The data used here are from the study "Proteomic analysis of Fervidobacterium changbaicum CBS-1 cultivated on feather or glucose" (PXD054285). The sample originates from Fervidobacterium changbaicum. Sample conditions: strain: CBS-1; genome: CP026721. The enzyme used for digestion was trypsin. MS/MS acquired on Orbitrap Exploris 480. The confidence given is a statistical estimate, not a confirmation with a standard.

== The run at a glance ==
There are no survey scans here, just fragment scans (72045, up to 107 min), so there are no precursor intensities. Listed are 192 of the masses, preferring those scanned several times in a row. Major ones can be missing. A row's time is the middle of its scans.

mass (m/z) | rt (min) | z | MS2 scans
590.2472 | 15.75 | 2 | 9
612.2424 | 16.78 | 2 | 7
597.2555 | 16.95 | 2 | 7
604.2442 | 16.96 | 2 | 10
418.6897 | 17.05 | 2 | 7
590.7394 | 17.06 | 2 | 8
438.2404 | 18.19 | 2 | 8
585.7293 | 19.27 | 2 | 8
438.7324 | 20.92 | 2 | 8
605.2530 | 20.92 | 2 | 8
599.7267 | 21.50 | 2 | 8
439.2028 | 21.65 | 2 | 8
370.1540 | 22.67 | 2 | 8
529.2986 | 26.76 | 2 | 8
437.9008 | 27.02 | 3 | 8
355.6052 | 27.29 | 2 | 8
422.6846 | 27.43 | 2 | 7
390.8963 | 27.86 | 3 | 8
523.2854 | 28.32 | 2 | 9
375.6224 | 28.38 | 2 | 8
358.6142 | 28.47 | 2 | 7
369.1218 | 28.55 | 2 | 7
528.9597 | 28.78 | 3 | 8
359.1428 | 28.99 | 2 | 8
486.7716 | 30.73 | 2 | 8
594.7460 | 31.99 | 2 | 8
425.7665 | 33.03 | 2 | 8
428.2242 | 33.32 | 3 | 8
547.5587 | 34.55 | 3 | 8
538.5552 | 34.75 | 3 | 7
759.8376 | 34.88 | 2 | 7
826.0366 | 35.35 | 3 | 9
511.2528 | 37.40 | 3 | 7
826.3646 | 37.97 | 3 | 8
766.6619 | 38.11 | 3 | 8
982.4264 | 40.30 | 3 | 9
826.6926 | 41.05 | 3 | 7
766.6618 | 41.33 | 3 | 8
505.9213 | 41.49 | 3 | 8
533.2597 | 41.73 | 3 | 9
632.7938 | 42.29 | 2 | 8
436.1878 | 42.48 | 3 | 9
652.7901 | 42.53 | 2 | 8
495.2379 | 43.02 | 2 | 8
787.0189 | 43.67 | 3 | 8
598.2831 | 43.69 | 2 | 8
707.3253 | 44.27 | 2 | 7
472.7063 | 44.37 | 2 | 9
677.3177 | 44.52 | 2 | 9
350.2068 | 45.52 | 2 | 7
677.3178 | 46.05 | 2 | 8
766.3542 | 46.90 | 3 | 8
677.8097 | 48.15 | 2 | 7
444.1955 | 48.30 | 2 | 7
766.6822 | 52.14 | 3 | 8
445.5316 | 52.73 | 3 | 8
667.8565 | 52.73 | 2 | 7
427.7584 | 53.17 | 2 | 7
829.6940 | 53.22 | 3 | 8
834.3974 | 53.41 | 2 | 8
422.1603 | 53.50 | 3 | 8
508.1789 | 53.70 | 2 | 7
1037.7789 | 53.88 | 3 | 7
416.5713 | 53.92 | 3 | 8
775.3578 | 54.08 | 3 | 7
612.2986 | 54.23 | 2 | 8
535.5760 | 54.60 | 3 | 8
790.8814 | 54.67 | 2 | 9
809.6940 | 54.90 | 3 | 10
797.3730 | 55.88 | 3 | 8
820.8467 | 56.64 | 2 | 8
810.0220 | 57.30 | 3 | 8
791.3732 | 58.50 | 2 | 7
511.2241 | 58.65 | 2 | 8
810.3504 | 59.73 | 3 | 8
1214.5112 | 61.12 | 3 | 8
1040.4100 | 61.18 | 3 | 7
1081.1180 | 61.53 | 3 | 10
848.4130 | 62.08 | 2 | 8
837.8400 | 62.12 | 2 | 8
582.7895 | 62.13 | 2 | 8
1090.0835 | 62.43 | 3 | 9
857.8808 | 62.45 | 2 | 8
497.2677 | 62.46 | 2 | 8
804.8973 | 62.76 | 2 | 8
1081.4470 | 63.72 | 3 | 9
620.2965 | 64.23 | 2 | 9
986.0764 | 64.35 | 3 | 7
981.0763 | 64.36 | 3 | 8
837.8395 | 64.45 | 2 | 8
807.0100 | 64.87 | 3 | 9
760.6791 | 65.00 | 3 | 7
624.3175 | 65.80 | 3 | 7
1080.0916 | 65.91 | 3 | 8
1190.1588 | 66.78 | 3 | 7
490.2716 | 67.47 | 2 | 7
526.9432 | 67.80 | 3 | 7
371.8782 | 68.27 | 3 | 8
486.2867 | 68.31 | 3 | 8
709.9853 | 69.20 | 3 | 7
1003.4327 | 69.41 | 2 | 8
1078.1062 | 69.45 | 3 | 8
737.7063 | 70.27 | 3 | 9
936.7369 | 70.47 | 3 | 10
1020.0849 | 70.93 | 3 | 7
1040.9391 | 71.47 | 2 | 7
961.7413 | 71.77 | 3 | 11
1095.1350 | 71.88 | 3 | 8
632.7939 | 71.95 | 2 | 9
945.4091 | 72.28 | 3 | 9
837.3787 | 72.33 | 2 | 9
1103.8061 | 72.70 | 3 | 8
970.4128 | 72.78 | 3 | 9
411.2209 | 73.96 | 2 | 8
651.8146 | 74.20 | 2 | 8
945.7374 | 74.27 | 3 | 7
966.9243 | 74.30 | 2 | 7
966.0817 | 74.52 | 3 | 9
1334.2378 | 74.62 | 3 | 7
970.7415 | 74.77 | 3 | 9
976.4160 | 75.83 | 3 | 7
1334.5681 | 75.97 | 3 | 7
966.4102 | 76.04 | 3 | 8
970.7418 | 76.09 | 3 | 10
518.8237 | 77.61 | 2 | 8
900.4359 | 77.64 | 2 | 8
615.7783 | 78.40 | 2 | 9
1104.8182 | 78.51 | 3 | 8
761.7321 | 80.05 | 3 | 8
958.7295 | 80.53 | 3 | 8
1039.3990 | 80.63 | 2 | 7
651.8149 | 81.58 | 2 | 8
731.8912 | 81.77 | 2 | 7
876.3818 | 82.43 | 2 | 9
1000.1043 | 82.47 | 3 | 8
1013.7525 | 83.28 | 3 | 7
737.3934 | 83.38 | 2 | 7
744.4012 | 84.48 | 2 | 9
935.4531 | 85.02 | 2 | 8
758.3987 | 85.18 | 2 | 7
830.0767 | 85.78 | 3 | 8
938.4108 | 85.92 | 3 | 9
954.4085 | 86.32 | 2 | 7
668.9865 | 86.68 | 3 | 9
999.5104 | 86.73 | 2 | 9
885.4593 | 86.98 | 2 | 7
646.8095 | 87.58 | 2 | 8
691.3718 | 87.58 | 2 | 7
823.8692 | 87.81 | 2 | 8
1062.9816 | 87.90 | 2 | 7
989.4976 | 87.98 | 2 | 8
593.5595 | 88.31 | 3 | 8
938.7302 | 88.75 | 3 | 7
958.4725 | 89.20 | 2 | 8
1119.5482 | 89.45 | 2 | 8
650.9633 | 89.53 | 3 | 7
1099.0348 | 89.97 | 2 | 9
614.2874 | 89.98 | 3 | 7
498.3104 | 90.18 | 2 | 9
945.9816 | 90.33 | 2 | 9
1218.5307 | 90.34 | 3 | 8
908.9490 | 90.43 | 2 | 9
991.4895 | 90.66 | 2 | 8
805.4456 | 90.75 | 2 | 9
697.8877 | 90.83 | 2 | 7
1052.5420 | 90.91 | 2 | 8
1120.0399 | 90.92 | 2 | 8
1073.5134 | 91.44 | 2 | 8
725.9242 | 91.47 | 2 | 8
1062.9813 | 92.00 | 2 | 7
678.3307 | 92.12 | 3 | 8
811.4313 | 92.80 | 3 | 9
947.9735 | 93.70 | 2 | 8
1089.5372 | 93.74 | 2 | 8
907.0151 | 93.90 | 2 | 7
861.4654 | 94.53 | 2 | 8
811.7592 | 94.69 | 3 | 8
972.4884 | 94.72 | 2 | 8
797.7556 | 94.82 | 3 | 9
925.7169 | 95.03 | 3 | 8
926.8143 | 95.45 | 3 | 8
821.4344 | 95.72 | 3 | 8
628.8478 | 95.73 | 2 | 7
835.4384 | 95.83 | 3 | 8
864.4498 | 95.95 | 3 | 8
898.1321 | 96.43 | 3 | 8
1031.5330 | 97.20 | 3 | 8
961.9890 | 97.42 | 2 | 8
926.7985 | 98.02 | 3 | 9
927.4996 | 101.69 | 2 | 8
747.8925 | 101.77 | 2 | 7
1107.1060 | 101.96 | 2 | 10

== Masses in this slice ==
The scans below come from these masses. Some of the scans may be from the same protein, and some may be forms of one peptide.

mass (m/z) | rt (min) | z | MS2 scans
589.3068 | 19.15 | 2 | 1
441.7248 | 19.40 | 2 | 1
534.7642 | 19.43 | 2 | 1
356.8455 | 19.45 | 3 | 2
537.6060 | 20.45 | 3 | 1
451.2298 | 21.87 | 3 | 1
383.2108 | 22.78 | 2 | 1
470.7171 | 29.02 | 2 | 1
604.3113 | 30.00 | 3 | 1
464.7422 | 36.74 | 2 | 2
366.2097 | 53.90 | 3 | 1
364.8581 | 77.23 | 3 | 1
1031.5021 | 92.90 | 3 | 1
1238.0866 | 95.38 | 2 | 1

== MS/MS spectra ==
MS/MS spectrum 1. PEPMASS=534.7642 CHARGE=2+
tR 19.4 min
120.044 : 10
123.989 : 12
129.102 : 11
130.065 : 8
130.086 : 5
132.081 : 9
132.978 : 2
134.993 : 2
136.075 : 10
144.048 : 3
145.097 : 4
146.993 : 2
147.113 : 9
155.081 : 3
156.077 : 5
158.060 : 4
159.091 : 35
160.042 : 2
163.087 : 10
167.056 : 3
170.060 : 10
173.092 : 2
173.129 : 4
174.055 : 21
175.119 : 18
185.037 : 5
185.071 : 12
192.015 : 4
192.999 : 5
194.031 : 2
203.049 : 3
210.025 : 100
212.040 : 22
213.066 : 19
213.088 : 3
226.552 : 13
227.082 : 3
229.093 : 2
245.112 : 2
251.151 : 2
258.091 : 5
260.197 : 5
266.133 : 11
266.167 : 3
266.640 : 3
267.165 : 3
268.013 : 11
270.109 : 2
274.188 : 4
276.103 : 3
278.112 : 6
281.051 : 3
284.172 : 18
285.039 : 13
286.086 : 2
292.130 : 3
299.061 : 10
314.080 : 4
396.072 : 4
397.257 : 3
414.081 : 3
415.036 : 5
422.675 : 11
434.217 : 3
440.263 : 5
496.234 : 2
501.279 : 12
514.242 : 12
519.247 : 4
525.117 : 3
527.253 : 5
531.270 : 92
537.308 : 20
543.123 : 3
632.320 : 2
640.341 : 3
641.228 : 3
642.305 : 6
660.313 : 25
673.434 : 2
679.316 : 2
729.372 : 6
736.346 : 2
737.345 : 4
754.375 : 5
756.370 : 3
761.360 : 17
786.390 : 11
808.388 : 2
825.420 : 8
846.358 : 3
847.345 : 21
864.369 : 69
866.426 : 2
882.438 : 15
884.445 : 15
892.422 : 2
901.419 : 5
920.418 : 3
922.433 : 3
Peptide: WGANNEIHK (fairly confident, 90%)
Source protein: Carbohydrate family 9 binding domain-like (CBS1_04810, A0ABX5QRU5)
Ion assignments: {"y1-H2O+": 129.102, "y1-NH3+": 130.086, "y1+": 147.113, "W immonium": 159.091, "y2+": 284.172, "y3+": 397.257, "y5+": 640.341, "y6+": 754.375, "y7-NH3+": 808.388, "y7+": 825.420, "y8+": 882.438}

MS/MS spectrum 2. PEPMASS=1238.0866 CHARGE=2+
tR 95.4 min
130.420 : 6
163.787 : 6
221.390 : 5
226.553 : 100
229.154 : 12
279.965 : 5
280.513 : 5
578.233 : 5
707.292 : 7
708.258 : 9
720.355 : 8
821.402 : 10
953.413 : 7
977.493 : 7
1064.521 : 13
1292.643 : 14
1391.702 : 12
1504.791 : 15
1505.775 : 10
Peptide: EGYNNFM[Oxidation]VIVDLSGVTGAQDTTK (fairly confident, 90%)
Source protein: Carbohydrate family 9 binding domain-like (CBS1_04810, A0ABX5QRU5)
Ion assignments: {"b6-NH3+": 708.258, "y7+": 720.355, "y8+": 821.402, "y10+": 977.493, "y11+": 1064.521, "y13+": 1292.643, "y14+": 1391.702, "y15+": 1504.791}

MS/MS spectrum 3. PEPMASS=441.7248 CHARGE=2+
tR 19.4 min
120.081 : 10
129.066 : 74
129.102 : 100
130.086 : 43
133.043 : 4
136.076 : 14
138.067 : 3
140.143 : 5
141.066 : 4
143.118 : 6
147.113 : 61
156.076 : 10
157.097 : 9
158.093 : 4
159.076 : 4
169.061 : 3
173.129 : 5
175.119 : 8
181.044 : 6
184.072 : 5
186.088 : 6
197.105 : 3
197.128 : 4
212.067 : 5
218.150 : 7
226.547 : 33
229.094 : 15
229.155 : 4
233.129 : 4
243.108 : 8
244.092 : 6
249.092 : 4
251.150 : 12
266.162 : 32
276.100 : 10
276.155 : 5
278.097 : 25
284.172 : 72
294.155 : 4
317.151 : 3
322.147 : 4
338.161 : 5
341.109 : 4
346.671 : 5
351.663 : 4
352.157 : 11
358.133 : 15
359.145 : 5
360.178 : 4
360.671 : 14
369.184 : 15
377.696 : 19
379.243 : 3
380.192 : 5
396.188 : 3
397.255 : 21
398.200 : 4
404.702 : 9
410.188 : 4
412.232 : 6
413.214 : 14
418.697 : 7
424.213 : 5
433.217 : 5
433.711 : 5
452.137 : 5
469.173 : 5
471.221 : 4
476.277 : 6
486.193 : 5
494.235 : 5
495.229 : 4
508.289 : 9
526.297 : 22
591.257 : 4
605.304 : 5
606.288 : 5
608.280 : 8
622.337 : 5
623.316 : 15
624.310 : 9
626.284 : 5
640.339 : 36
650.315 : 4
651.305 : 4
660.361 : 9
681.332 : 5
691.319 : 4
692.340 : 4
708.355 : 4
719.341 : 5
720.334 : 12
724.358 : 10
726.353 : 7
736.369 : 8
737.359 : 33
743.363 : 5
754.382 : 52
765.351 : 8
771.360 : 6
Against scan 1, this peptide measures about 186.08 Da lighter. Shared peaks include that scan's y1+, y2+, y3+, y5+ and y6+.
Peptide: GANNEIHK (confident, 99%)
Source protein: Carbohydrate family 9 binding domain-like (CBS1_04810, A0ABX5QRU5)
Ion assignments: {"b2+": 129.066, "y1-H2O+": 129.102, "y1-NH3+": 130.086, "y1+": 147.113, "AN-CO internal": 158.093, "AN internal": 186.088, "NN internal": 229.094, "b3+": 243.108, "NE internal": 244.092, "IH internal": 251.150, "y2-H2O+": 266.162, "y2+": 284.172, "NNE internal": 358.133, "y6-NH3++": 369.184, "y6++": 377.696, "y3-H2O+": 379.243, "EIH internal": 380.192, "y3+": 397.255, "y7-NH3++": 404.702, "y7++": 413.214, "NNEI internal": 471.221, "b5+": 486.193, "NEIH internal": 494.235, "y4-H2O+": 508.289, "y4+": 526.297, "y5-NH3+": 623.316, "y5+": 640.339, "y6-H2O+": 736.369, "y6-NH3+": 737.359, "y6+": 754.382}

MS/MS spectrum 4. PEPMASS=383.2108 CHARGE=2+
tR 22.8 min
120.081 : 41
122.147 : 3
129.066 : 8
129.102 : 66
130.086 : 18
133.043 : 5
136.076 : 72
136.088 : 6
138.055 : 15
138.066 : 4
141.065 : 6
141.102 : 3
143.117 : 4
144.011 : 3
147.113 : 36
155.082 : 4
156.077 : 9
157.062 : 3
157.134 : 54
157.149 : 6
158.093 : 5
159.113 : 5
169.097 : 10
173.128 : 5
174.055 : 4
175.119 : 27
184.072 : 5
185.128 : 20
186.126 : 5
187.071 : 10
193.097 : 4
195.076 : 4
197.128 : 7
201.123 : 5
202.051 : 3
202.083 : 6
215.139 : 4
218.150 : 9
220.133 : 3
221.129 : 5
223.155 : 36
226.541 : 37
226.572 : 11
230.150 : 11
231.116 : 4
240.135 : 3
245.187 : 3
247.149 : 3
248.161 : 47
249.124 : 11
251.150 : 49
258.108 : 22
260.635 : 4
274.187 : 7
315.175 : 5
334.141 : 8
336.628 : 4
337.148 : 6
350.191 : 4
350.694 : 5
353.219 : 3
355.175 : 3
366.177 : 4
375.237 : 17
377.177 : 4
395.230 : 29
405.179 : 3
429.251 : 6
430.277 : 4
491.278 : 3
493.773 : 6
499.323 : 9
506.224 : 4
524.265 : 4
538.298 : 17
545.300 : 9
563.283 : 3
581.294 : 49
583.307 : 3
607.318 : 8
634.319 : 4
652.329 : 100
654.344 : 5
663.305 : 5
Peptide: IAGEFTK (confident, 99%)
Source protein: Carbohydrate family 9 binding domain-like (CBS1_04810, A0ABX5QRU5)
Ion assignments: {"F immonium": 120.081, "y1-H2O+": 129.102, "y1-NH3+": 130.086, "y1+": 147.113, "a2+": 157.134, "b2+": 185.128, "y2-H2O+": 230.150, "y2+": 248.161, "AGE internal": 258.108, "GEF internal": 334.141, "y3+": 395.230, "AGEF internal": 405.179, "y4+": 524.265, "y5-H2O+": 563.283, "y5+": 581.294, "y6-H2O+": 634.319, "y6+": 652.329}

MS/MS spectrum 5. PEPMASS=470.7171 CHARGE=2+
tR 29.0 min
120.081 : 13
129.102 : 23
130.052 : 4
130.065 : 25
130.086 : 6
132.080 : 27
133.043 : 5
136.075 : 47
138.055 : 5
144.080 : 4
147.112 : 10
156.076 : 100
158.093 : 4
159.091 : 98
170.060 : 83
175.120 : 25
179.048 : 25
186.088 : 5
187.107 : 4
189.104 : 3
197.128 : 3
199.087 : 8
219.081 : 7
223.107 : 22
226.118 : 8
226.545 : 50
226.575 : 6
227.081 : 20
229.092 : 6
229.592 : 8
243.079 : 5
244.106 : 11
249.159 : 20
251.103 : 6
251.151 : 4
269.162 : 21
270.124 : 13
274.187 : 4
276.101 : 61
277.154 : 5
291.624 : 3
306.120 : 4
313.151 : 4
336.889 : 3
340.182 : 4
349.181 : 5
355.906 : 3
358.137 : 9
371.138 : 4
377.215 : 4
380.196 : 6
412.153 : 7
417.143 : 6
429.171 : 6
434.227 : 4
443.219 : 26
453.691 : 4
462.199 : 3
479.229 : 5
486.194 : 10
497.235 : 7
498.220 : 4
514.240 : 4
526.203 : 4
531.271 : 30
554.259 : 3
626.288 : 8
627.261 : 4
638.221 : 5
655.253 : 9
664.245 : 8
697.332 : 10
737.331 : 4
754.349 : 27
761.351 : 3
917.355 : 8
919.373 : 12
Compared with scan 1, this peptide measures about 128.09 Da lighter. Shifted by that mass: scan 1's y2+ to 156.076 (y1+ here), y3+ to 269.162 (y2+ here), y6+ to 626.288 (y5+ here), y7+ to 697.332 (y6+ here), y8+ to 754.349 (y7+ here).
Peptide: WGANNEIH (confident, 99%)
Source protein: Carbohydrate family 9 binding domain-like (CBS1_04810, A0ABX5QRU5)
Ion assignments: {"y1+": 156.076, "W immonium": 159.091, "b2+": 244.106, "y2-H2O+": 251.151, "y2+": 269.162, "NNE internal": 358.137, "y3-H2O+": 380.196, "ANNE internal": 429.171, "prec-NH3++": 462.199, "b5-NH3+": 526.203, "y5+": 626.288, "b6-NH3+": 655.253, "y6+": 697.332, "y7-NH3+": 737.331, "y7+": 754.349}

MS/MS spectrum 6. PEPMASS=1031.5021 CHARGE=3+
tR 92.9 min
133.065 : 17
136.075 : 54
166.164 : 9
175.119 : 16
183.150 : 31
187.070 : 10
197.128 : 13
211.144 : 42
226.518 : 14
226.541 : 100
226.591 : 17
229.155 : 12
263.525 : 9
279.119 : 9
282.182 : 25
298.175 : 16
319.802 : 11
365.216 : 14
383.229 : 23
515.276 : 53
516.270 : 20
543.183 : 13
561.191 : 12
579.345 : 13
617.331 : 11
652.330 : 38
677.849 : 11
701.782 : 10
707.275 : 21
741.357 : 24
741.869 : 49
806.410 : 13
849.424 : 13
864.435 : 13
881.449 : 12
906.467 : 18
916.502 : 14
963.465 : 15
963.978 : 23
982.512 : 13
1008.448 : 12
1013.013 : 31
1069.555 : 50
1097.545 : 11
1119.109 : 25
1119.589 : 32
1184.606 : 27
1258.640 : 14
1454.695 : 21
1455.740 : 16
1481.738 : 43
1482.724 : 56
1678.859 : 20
Peptide: EGYNNFMVIVDLSGVTGAQDTTKHPWGR (fairly confident, 90%)
Source protein: Carbohydrate family 9 binding domain-like (CBS1_04810, A0ABX5QRU5)
Ion assignments: {"Y immonium": 136.075, "y1+": 175.119, "b2+": 187.070, "y4+": 515.276, "b5-NH3+": 561.191, "y5+": 652.330, "b6-H2O+": 707.275, "y16++": 849.424, "y7-NH3+": 864.435, "y18++": 963.465, "y8+": 982.512, "y19++": 1013.013, "y20++": 1069.555, "y9+": 1097.545, "y21++": 1119.109, "y22++": 1184.606, "y13+": 1454.695}

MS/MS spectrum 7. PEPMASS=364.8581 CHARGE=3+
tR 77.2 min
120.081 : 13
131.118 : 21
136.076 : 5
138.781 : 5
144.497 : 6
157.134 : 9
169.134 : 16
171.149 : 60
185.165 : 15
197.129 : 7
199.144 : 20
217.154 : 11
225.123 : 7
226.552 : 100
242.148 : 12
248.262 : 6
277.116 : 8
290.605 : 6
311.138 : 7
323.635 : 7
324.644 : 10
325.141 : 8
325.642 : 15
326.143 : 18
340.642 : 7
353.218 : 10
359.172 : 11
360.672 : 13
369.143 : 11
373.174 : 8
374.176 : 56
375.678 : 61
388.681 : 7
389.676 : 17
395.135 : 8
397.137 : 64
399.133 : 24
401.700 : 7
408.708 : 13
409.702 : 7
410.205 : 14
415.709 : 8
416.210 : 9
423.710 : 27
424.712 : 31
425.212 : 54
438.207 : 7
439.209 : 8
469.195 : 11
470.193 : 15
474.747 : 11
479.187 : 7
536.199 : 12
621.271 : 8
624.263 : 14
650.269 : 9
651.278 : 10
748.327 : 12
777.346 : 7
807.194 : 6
Peptide: not identified

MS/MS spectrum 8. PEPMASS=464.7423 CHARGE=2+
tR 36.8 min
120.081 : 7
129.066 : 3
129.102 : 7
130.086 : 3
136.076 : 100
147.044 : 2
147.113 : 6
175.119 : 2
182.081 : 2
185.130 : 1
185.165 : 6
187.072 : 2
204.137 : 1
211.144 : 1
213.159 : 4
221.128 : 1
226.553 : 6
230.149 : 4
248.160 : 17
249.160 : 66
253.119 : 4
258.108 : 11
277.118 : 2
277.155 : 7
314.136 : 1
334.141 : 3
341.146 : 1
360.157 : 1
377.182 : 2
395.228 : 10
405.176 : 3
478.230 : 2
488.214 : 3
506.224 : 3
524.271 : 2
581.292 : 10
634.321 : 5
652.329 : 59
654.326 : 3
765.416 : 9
Relative to scan 4, this peptide measures about 163.06 Da heavier. Shared peaks include scan 4's y1+, y2+, y3+, y4+, y5+ and y6+.
Peptide: YIAGEFTK (confident, 99%)
Source protein: Carbohydrate family 9 binding domain-like (CBS1_04810, A0ABX5QRU5)
Ion assignments: {"F immonium": 120.081, "AG internal": 129.066, "y1-H2O+": 129.102, "y1-NH3+": 130.086, "Y immonium": 136.076, "y1+": 147.113, "IA internal": 185.130, "GE internal": 187.072, "y2-H2O+": 230.149, "y2+": 248.160, "a2+": 249.160, "AGE internal": 258.108, "EF internal": 277.118, "b2+": 277.155, "GEF internal": 334.141, "y3+": 395.228, "AGEF internal": 405.176, "y4+": 524.271, "y5+": 581.292, "y6-H2O+": 634.321, "y6+": 652.329, "y7+": 765.416}

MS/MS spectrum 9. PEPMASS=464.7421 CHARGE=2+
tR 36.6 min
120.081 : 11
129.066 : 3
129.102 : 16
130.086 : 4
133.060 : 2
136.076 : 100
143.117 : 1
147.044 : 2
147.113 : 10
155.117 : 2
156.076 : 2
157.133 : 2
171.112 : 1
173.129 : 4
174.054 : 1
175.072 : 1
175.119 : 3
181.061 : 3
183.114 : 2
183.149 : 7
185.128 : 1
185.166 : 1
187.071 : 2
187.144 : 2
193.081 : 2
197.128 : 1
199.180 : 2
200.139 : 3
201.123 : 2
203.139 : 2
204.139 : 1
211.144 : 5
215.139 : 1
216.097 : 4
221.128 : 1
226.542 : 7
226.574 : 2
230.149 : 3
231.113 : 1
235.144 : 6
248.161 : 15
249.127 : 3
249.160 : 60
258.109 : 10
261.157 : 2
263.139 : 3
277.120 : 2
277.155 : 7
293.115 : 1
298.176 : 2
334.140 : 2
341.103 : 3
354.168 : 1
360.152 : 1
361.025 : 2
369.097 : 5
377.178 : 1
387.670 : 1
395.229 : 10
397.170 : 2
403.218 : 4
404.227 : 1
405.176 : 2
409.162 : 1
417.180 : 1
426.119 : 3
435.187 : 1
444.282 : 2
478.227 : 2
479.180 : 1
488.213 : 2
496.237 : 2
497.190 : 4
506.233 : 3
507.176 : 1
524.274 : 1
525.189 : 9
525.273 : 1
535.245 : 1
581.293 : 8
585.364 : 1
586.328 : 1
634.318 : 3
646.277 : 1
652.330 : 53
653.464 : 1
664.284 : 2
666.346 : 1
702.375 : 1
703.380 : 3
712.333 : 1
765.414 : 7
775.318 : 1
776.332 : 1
The same precursor as scan 8 and at about the same time. The peaks in common include that scan's b2+, y1+, y2+, y3+, y4+, y5+, y6+ and y7+.
Peptide: YIAGEFTK (confident, 99%)
Source protein: Carbohydrate family 9 binding domain-like (CBS1_04810, A0ABX5QRU5)
Ion assignments: {"F immonium": 120.081, "AG internal": 129.066, "y1-H2O+": 129.102, "y1-NH3+": 130.086, "Y immonium": 136.076, "y1+": 147.113, "IA-CO internal": 157.133, "IA internal": 185.128, "GE internal": 187.071, "y2-H2O+": 230.149, "y2+": 248.161, "a2+": 249.160, "AGE internal": 258.109, "EF internal": 277.120, "b2+": 277.155, "GEF internal": 334.140, "y3+": 395.229, "AGEF internal": 405.176, "GEFT internal": 435.187, "y4+": 524.274, "y5+": 581.293, "y6-H2O+": 634.318, "y6+": 652.330, "y7+": 765.414}

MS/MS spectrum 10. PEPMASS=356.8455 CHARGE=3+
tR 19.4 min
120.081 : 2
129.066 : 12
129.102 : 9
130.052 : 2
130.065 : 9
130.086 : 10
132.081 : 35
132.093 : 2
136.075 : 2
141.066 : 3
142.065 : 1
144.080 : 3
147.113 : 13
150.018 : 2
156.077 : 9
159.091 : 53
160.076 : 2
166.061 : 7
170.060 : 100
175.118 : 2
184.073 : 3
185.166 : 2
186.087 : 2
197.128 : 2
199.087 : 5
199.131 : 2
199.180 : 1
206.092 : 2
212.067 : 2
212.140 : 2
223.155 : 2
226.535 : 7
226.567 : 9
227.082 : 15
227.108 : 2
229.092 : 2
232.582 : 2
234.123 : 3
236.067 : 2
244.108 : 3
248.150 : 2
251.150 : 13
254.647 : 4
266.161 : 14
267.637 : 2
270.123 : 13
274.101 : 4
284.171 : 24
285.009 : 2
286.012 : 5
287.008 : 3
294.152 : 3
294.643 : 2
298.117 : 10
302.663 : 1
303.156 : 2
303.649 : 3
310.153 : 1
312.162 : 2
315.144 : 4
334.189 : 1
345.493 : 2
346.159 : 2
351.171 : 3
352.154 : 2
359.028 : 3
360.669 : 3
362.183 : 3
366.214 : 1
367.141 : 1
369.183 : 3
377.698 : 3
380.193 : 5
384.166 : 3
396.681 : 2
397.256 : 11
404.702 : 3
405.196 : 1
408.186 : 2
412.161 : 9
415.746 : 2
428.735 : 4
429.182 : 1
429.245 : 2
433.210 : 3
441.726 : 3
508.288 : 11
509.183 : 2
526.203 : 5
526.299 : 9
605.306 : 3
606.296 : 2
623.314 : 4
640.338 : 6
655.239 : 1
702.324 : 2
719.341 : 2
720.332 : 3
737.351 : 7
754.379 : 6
Same neutral mass as scan 1, at another charge and at about the same time. The peaks in common include that scan's y1+, y2+, y3+, y5+ and y6+.
Peptide: WGANNEIHK (confident, 99%)
Source protein: Carbohydrate family 9 binding domain-like (CBS1_04810, A0ABX5QRU5)
Ion assignments: {"y1-H2O+": 129.102, "y1-NH3+": 130.086, "y1+": 147.113, "W immonium": 159.091, "y3++": 199.131, "b2+": 244.108, "y4-H2O++": 254.647, "y2-H2O+": 266.161, "y2+": 284.171, "y5-NH3++": 312.162, "b3+": 315.144, "prec-NH3+++": 351.171, "EIH-H2O internal": 362.183, "y6-NH3++": 369.183, "y6++": 377.698, "EIH internal": 380.193, "y3+": 397.256, "y7-NH3++": 404.702, "b4-NH3+": 412.161, "b4+": 429.182, "y8-NH3++": 433.210, "y8++": 441.726, "y4-H2O+": 508.288, "b5-NH3+": 526.203, "y4+": 526.299, "y5-NH3+": 623.314, "y5+": 640.338, "b6-NH3+": 655.239, "y6-NH3+": 737.351, "y6+": 754.379}

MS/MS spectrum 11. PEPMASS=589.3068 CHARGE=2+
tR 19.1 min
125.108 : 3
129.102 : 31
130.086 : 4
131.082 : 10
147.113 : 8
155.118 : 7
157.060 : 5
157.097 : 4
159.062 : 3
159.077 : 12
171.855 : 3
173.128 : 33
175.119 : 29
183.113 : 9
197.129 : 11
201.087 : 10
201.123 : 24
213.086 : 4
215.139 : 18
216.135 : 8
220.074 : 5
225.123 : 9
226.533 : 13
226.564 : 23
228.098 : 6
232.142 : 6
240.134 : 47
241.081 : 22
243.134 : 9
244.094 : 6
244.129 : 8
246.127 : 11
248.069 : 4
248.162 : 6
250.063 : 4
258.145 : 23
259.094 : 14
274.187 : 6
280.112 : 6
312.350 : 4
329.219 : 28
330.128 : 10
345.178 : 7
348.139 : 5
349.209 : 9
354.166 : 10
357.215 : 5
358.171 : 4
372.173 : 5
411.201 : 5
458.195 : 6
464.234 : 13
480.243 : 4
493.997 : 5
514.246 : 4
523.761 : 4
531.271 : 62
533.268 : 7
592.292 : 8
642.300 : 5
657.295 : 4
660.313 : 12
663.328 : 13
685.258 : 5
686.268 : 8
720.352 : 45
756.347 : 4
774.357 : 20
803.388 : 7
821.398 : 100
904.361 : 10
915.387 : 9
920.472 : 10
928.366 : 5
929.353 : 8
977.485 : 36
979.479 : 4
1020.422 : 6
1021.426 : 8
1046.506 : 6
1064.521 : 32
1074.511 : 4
Compared with scan 2, the neutral mass is about 1297.56 Da lighter. Shared peaks include scan 2's y7+, y8+, y10+ and y11+.
Peptide: LSGVTGAQDTTK (confident, 99%)
Source protein: Carbohydrate family 9 binding domain-like (CBS1_04810, A0ABX5QRU5)
Ion assignments: {"y1-H2O+": 129.102, "y1-NH3+": 130.086, "TG-CO internal": 131.082, "y1+": 147.113, "GV internal": 157.097, "TG internal": 159.077, "a2+": 173.128, "b2-H2O+": 183.113, "b2+": 201.123, "b3-H2O+": 240.134, "QD internal": 244.094, "SGV internal": 244.129, "y2+": 248.162, "b3+": 258.145, "a4+": 329.219, "SGVT internal": 345.178, "y3+": 349.209, "b4+": 357.215, "TGAQ internal": 358.171, "y8++": 411.201, "y4+": 464.234, "y10-H2O++": 480.243, "y11-H2O++": 523.761, "y5+": 592.292, "y6+": 663.328, "y7+": 720.352, "y8-H2O+": 803.388, "y8+": 821.398, "y9+": 920.472, "y10+": 977.485, "y11-H2O+": 1046.506, "y11+": 1064.521}

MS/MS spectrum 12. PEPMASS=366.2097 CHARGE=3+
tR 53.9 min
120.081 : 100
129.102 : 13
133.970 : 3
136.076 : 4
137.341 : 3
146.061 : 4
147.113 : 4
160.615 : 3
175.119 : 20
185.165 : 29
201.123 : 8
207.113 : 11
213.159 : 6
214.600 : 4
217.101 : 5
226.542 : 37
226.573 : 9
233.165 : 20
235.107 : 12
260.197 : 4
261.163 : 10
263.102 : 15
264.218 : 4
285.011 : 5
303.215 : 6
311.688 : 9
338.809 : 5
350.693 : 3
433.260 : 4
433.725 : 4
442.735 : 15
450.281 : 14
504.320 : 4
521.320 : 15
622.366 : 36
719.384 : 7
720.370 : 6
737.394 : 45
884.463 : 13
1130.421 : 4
Peptide: VLFDTAFKR (confident, 99%)
Source protein: DUF499 domain-containing protein (CBS1_02830, A0ABX5QQX0)
Ion assignments: {"F immonium": 120.081, "y1+": 175.119, "a2+": 185.165, "b2+": 213.159, "FD-CO internal": 235.107, "y4++": 261.163, "FD internal": 263.102, "y2+": 303.215, "y5++": 311.688, "y3-NH3+": 433.260, "y7-H2O++": 433.725, "y7++": 442.735, "y3+": 450.281, "y4+": 521.320, "y5+": 622.366, "y6-H2O+": 719.384, "y6-NH3+": 720.370, "y6+": 737.394, "y7+": 884.463}

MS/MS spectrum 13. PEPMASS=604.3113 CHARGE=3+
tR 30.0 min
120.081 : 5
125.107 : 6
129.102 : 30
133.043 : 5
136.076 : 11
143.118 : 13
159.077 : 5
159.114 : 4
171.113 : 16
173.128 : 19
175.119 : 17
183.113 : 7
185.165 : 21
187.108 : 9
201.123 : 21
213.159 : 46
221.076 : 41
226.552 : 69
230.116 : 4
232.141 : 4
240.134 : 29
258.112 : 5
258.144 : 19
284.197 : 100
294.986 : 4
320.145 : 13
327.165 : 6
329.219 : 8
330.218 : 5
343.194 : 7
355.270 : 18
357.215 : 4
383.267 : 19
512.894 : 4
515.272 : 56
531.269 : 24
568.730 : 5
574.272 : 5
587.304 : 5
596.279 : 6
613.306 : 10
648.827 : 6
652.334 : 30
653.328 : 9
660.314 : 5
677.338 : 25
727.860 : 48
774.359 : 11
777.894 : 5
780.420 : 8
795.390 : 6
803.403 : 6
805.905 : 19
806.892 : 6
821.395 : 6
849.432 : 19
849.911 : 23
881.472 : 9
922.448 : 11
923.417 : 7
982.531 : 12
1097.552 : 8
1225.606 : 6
Relative to scan 11, this peptide measures about 633.31 Da heavier. Shared peaks include that scan's b2+, b3+ and b4+. Shifted by that mass: scan 11's y1+ to 780.420 (y6+ here), y2+ to 881.472 (y7+ here), y3+ to 982.531 (y8+ here), y4+ to 1097.552 (y9+ here), y5+ to 1225.606 (y10+ here).
Peptide: LSGVTGAQDTTKHPWGR (confident, 99%)
Source protein: Carbohydrate family 9 binding domain-like (CBS1_04810, A0ABX5QRU5)
Ion assignments: {"a2+": 173.128, "y1+": 175.119, "b2-H2O+": 183.113, "b2+": 201.123, "y2+": 232.141, "b3-H2O+": 240.134, "b3+": 258.144, "a4+": 329.219, "b4+": 357.215, "b6+": 515.272, "y10++": 613.306, "b13++": 648.827, "y5+": 652.334, "y12++": 677.338, "y13++": 727.860, "y6+": 780.420, "y15++": 805.905, "y16++": 849.432, "y7+": 881.472, "y8+": 982.531, "y9+": 1097.552, "y10+": 1225.606}

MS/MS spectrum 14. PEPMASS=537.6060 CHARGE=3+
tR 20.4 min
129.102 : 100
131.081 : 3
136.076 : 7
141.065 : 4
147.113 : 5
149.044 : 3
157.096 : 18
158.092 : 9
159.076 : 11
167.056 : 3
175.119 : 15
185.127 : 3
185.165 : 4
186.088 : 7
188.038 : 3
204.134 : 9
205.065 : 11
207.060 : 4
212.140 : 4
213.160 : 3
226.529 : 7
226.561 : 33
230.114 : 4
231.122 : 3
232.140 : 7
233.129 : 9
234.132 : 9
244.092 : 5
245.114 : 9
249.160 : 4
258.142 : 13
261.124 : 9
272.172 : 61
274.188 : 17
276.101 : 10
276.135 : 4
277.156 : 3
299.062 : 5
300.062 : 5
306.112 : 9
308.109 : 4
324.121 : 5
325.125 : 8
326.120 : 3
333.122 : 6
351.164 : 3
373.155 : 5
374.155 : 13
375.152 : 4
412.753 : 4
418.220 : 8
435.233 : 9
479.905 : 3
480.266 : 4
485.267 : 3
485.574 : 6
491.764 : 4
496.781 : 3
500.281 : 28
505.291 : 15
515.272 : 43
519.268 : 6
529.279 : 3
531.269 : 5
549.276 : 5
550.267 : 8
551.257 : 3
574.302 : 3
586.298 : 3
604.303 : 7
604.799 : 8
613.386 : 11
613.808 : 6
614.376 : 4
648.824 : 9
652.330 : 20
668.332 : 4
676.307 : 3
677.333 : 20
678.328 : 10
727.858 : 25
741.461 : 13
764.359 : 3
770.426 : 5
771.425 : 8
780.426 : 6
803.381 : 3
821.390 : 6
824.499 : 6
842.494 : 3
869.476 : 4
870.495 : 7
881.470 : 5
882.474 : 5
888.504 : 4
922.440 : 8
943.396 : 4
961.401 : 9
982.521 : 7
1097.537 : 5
Compared with scan 13, this peptide measures about 200.12 Da lighter. Shared peaks include scan 13's y2+, y5+, y6+, y7+, y8+, y9+, y12++ and y13++. Moved by the same mass: that scan's b4+ to 157.096 (b2+ here).
Peptide: GVTGAQDTTKHPWGR (confident, 99%)
Source protein: Carbohydrate family 9 binding domain-like (CBS1_04810, A0ABX5QRU5)
Ion assignments: {"a2+": 129.102, "b2+": 157.096, "y1-NH3+": 158.092, "y1+": 175.119, "TGA internal": 230.114, "y2+": 232.140, "b3+": 258.142, "y3+": 418.220, "y13+++": 485.574, "y8++": 491.764, "y4+": 515.272, "y9++": 549.276, "y10-H2O++": 604.303, "y10-NH3++": 604.799, "y11++": 648.824, "y5+": 652.330, "y12-H2O++": 668.332, "y12++": 677.333, "y13++": 727.858, "y6+": 780.426, "y7+": 881.470, "y7+ isotope": 882.474, "y8+": 982.521, "y9+": 1097.537}

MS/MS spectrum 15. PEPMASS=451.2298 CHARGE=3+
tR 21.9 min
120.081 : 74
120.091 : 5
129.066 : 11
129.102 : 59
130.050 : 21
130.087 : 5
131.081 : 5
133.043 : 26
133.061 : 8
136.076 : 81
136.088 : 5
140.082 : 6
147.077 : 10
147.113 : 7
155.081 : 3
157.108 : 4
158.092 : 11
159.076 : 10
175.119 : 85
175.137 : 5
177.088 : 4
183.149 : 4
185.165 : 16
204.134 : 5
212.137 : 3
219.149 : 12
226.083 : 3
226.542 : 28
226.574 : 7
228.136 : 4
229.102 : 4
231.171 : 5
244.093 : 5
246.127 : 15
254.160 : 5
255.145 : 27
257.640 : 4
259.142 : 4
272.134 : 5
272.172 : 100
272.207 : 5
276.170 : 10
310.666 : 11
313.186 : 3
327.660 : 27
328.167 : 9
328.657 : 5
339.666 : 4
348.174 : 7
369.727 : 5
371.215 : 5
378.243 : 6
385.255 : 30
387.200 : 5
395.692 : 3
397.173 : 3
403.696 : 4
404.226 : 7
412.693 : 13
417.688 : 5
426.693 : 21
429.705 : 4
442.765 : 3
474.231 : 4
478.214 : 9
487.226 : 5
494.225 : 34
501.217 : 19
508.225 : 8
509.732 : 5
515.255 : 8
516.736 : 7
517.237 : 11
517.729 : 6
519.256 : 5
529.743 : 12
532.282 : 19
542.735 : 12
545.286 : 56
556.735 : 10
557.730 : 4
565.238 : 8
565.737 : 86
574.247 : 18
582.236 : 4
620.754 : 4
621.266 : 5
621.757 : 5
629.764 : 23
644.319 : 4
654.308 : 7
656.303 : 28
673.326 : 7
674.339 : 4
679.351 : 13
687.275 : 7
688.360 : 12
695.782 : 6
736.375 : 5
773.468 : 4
Peptide: FKENPGFQQTR (confident, 99%)
Source protein: DUF499 domain-containing protein (CBS1_02830, A0ABX5QQX0)
Ion assignments: {"F immonium": 120.081, "y1-H2O+": 157.108, "y1-NH3+": 158.092, "y1+": 175.119, "y4-H2O++": 257.640, "b2-NH3+": 259.142, "b2+": 276.170, "b6-H2O++": 328.167, "b6-NH3++": 328.657, "b3-H2O+": 387.200, "y3+": 404.226, "y8++": 474.231, "y4-NH3+": 515.255, "b4+": 519.256, "y4+": 532.282, "b6-NH3+": 656.303, "b6+": 673.326, "y5+": 679.351, "y6+": 736.375}

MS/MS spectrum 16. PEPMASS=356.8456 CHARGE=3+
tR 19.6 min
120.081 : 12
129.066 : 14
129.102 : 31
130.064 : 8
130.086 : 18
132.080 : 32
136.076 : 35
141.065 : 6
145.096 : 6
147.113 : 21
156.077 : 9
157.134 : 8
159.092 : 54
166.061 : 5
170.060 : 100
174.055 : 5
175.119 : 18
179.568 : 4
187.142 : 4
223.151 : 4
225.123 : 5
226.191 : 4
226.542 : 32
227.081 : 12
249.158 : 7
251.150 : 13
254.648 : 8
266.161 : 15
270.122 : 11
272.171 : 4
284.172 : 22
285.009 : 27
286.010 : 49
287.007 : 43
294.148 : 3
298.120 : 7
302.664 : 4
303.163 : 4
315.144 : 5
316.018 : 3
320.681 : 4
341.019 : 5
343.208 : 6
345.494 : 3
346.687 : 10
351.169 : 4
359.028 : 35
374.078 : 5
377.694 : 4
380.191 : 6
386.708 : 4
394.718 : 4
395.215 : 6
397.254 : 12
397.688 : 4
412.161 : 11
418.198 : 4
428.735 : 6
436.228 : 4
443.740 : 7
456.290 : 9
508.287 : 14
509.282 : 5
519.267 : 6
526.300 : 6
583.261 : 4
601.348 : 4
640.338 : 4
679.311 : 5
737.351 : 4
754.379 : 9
Same precursor as scan 10 and at about the same time. Shared peaks include scan 10's b3+, y1+, y2+, y3+, y4+, y5+, y6+ and y6++.
Peptide: WGANNEIHK (confident, 99%)
Source protein: Carbohydrate family 9 binding domain-like (CBS1_04810, A0ABX5QRU5)
Ion assignments: {"y1-H2O+": 129.102, "y1-NH3+": 130.086, "y1+": 147.113, "W immonium": 159.092, "y4-H2O++": 254.648, "y2-H2O+": 266.161, "y2+": 284.172, "b3+": 315.144, "prec-NH3+++": 351.169, "y6++": 377.694, "EIH internal": 380.191, "y3+": 397.254, "b4-NH3+": 412.161, "y4-H2O+": 508.287, "y4-NH3+": 509.282, "y4+": 526.300, "y5+": 640.338, "y6-NH3+": 737.351, "y6+": 754.379}

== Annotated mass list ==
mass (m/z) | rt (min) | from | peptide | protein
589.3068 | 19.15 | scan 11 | LSGVTGAQDTTK | Carbohydrate family 9 binding domain-like (A0ABX5QRU5)
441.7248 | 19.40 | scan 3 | GANNEIHK | Carbohydrate family 9 binding domain-like (A0ABX5QRU5)
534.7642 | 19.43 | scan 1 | WGANNEIHK | Carbohydrate family 9 binding domain-like (A0ABX5QRU5)
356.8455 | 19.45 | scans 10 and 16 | WGANNEIHK | Carbohydrate family 9 binding domain-like (A0ABX5QRU5)
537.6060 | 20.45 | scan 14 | GVTGAQDTTKHPWGR | Carbohydrate family 9 binding domain-like (A0ABX5QRU5)
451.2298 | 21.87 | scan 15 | FKENPGFQQTR | DUF499 domain-containing protein (A0ABX5QQX0)
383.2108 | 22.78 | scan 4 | IAGEFTK | Carbohydrate family 9 binding domain-like (A0ABX5QRU5)
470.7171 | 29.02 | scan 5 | WGANNEIH | Carbohydrate family 9 binding domain-like (A0ABX5QRU5)
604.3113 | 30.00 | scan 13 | LSGVTGAQDTTKHPWGR | Carbohydrate family 9 binding domain-like (A0ABX5QRU5)
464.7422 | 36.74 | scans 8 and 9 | YIAGEFTK | Carbohydrate family 9 binding domain-like (A0ABX5QRU5)
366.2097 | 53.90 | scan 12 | VLFDTAFKR | DUF499 domain-containing protein (A0ABX5QQX0)
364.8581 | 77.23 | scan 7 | no label | -
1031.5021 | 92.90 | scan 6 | EGYNNFMVIVDLSGVTGAQDTTKHPWGR | Carbohydrate family 9 binding domain-like (A0ABX5QRU5)
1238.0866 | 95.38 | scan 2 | EGYNNFM[Oxidation]VIVDLSGVTGAQDTTK | Carbohydrate family 9 binding domain-like (A0ABX5QRU5)

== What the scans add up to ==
- Scans 1, 2, 3, 4, 5, 6, 8, 9, 10, 11, 13, 14 and 16: 10 peptides of Carbohydrate family 9 binding domain-like (CBS1_04810, A0ABX5QRU5). These scans cover residues 55-63 and 74-109 of its 228 residues.
- Scans 12 and 15: 2 peptides of DUF499 domain-containing protein (CBS1_02830, A0ABX5QQX0). These scans cover residues 51-59 and 325-335 of its 1034 residues.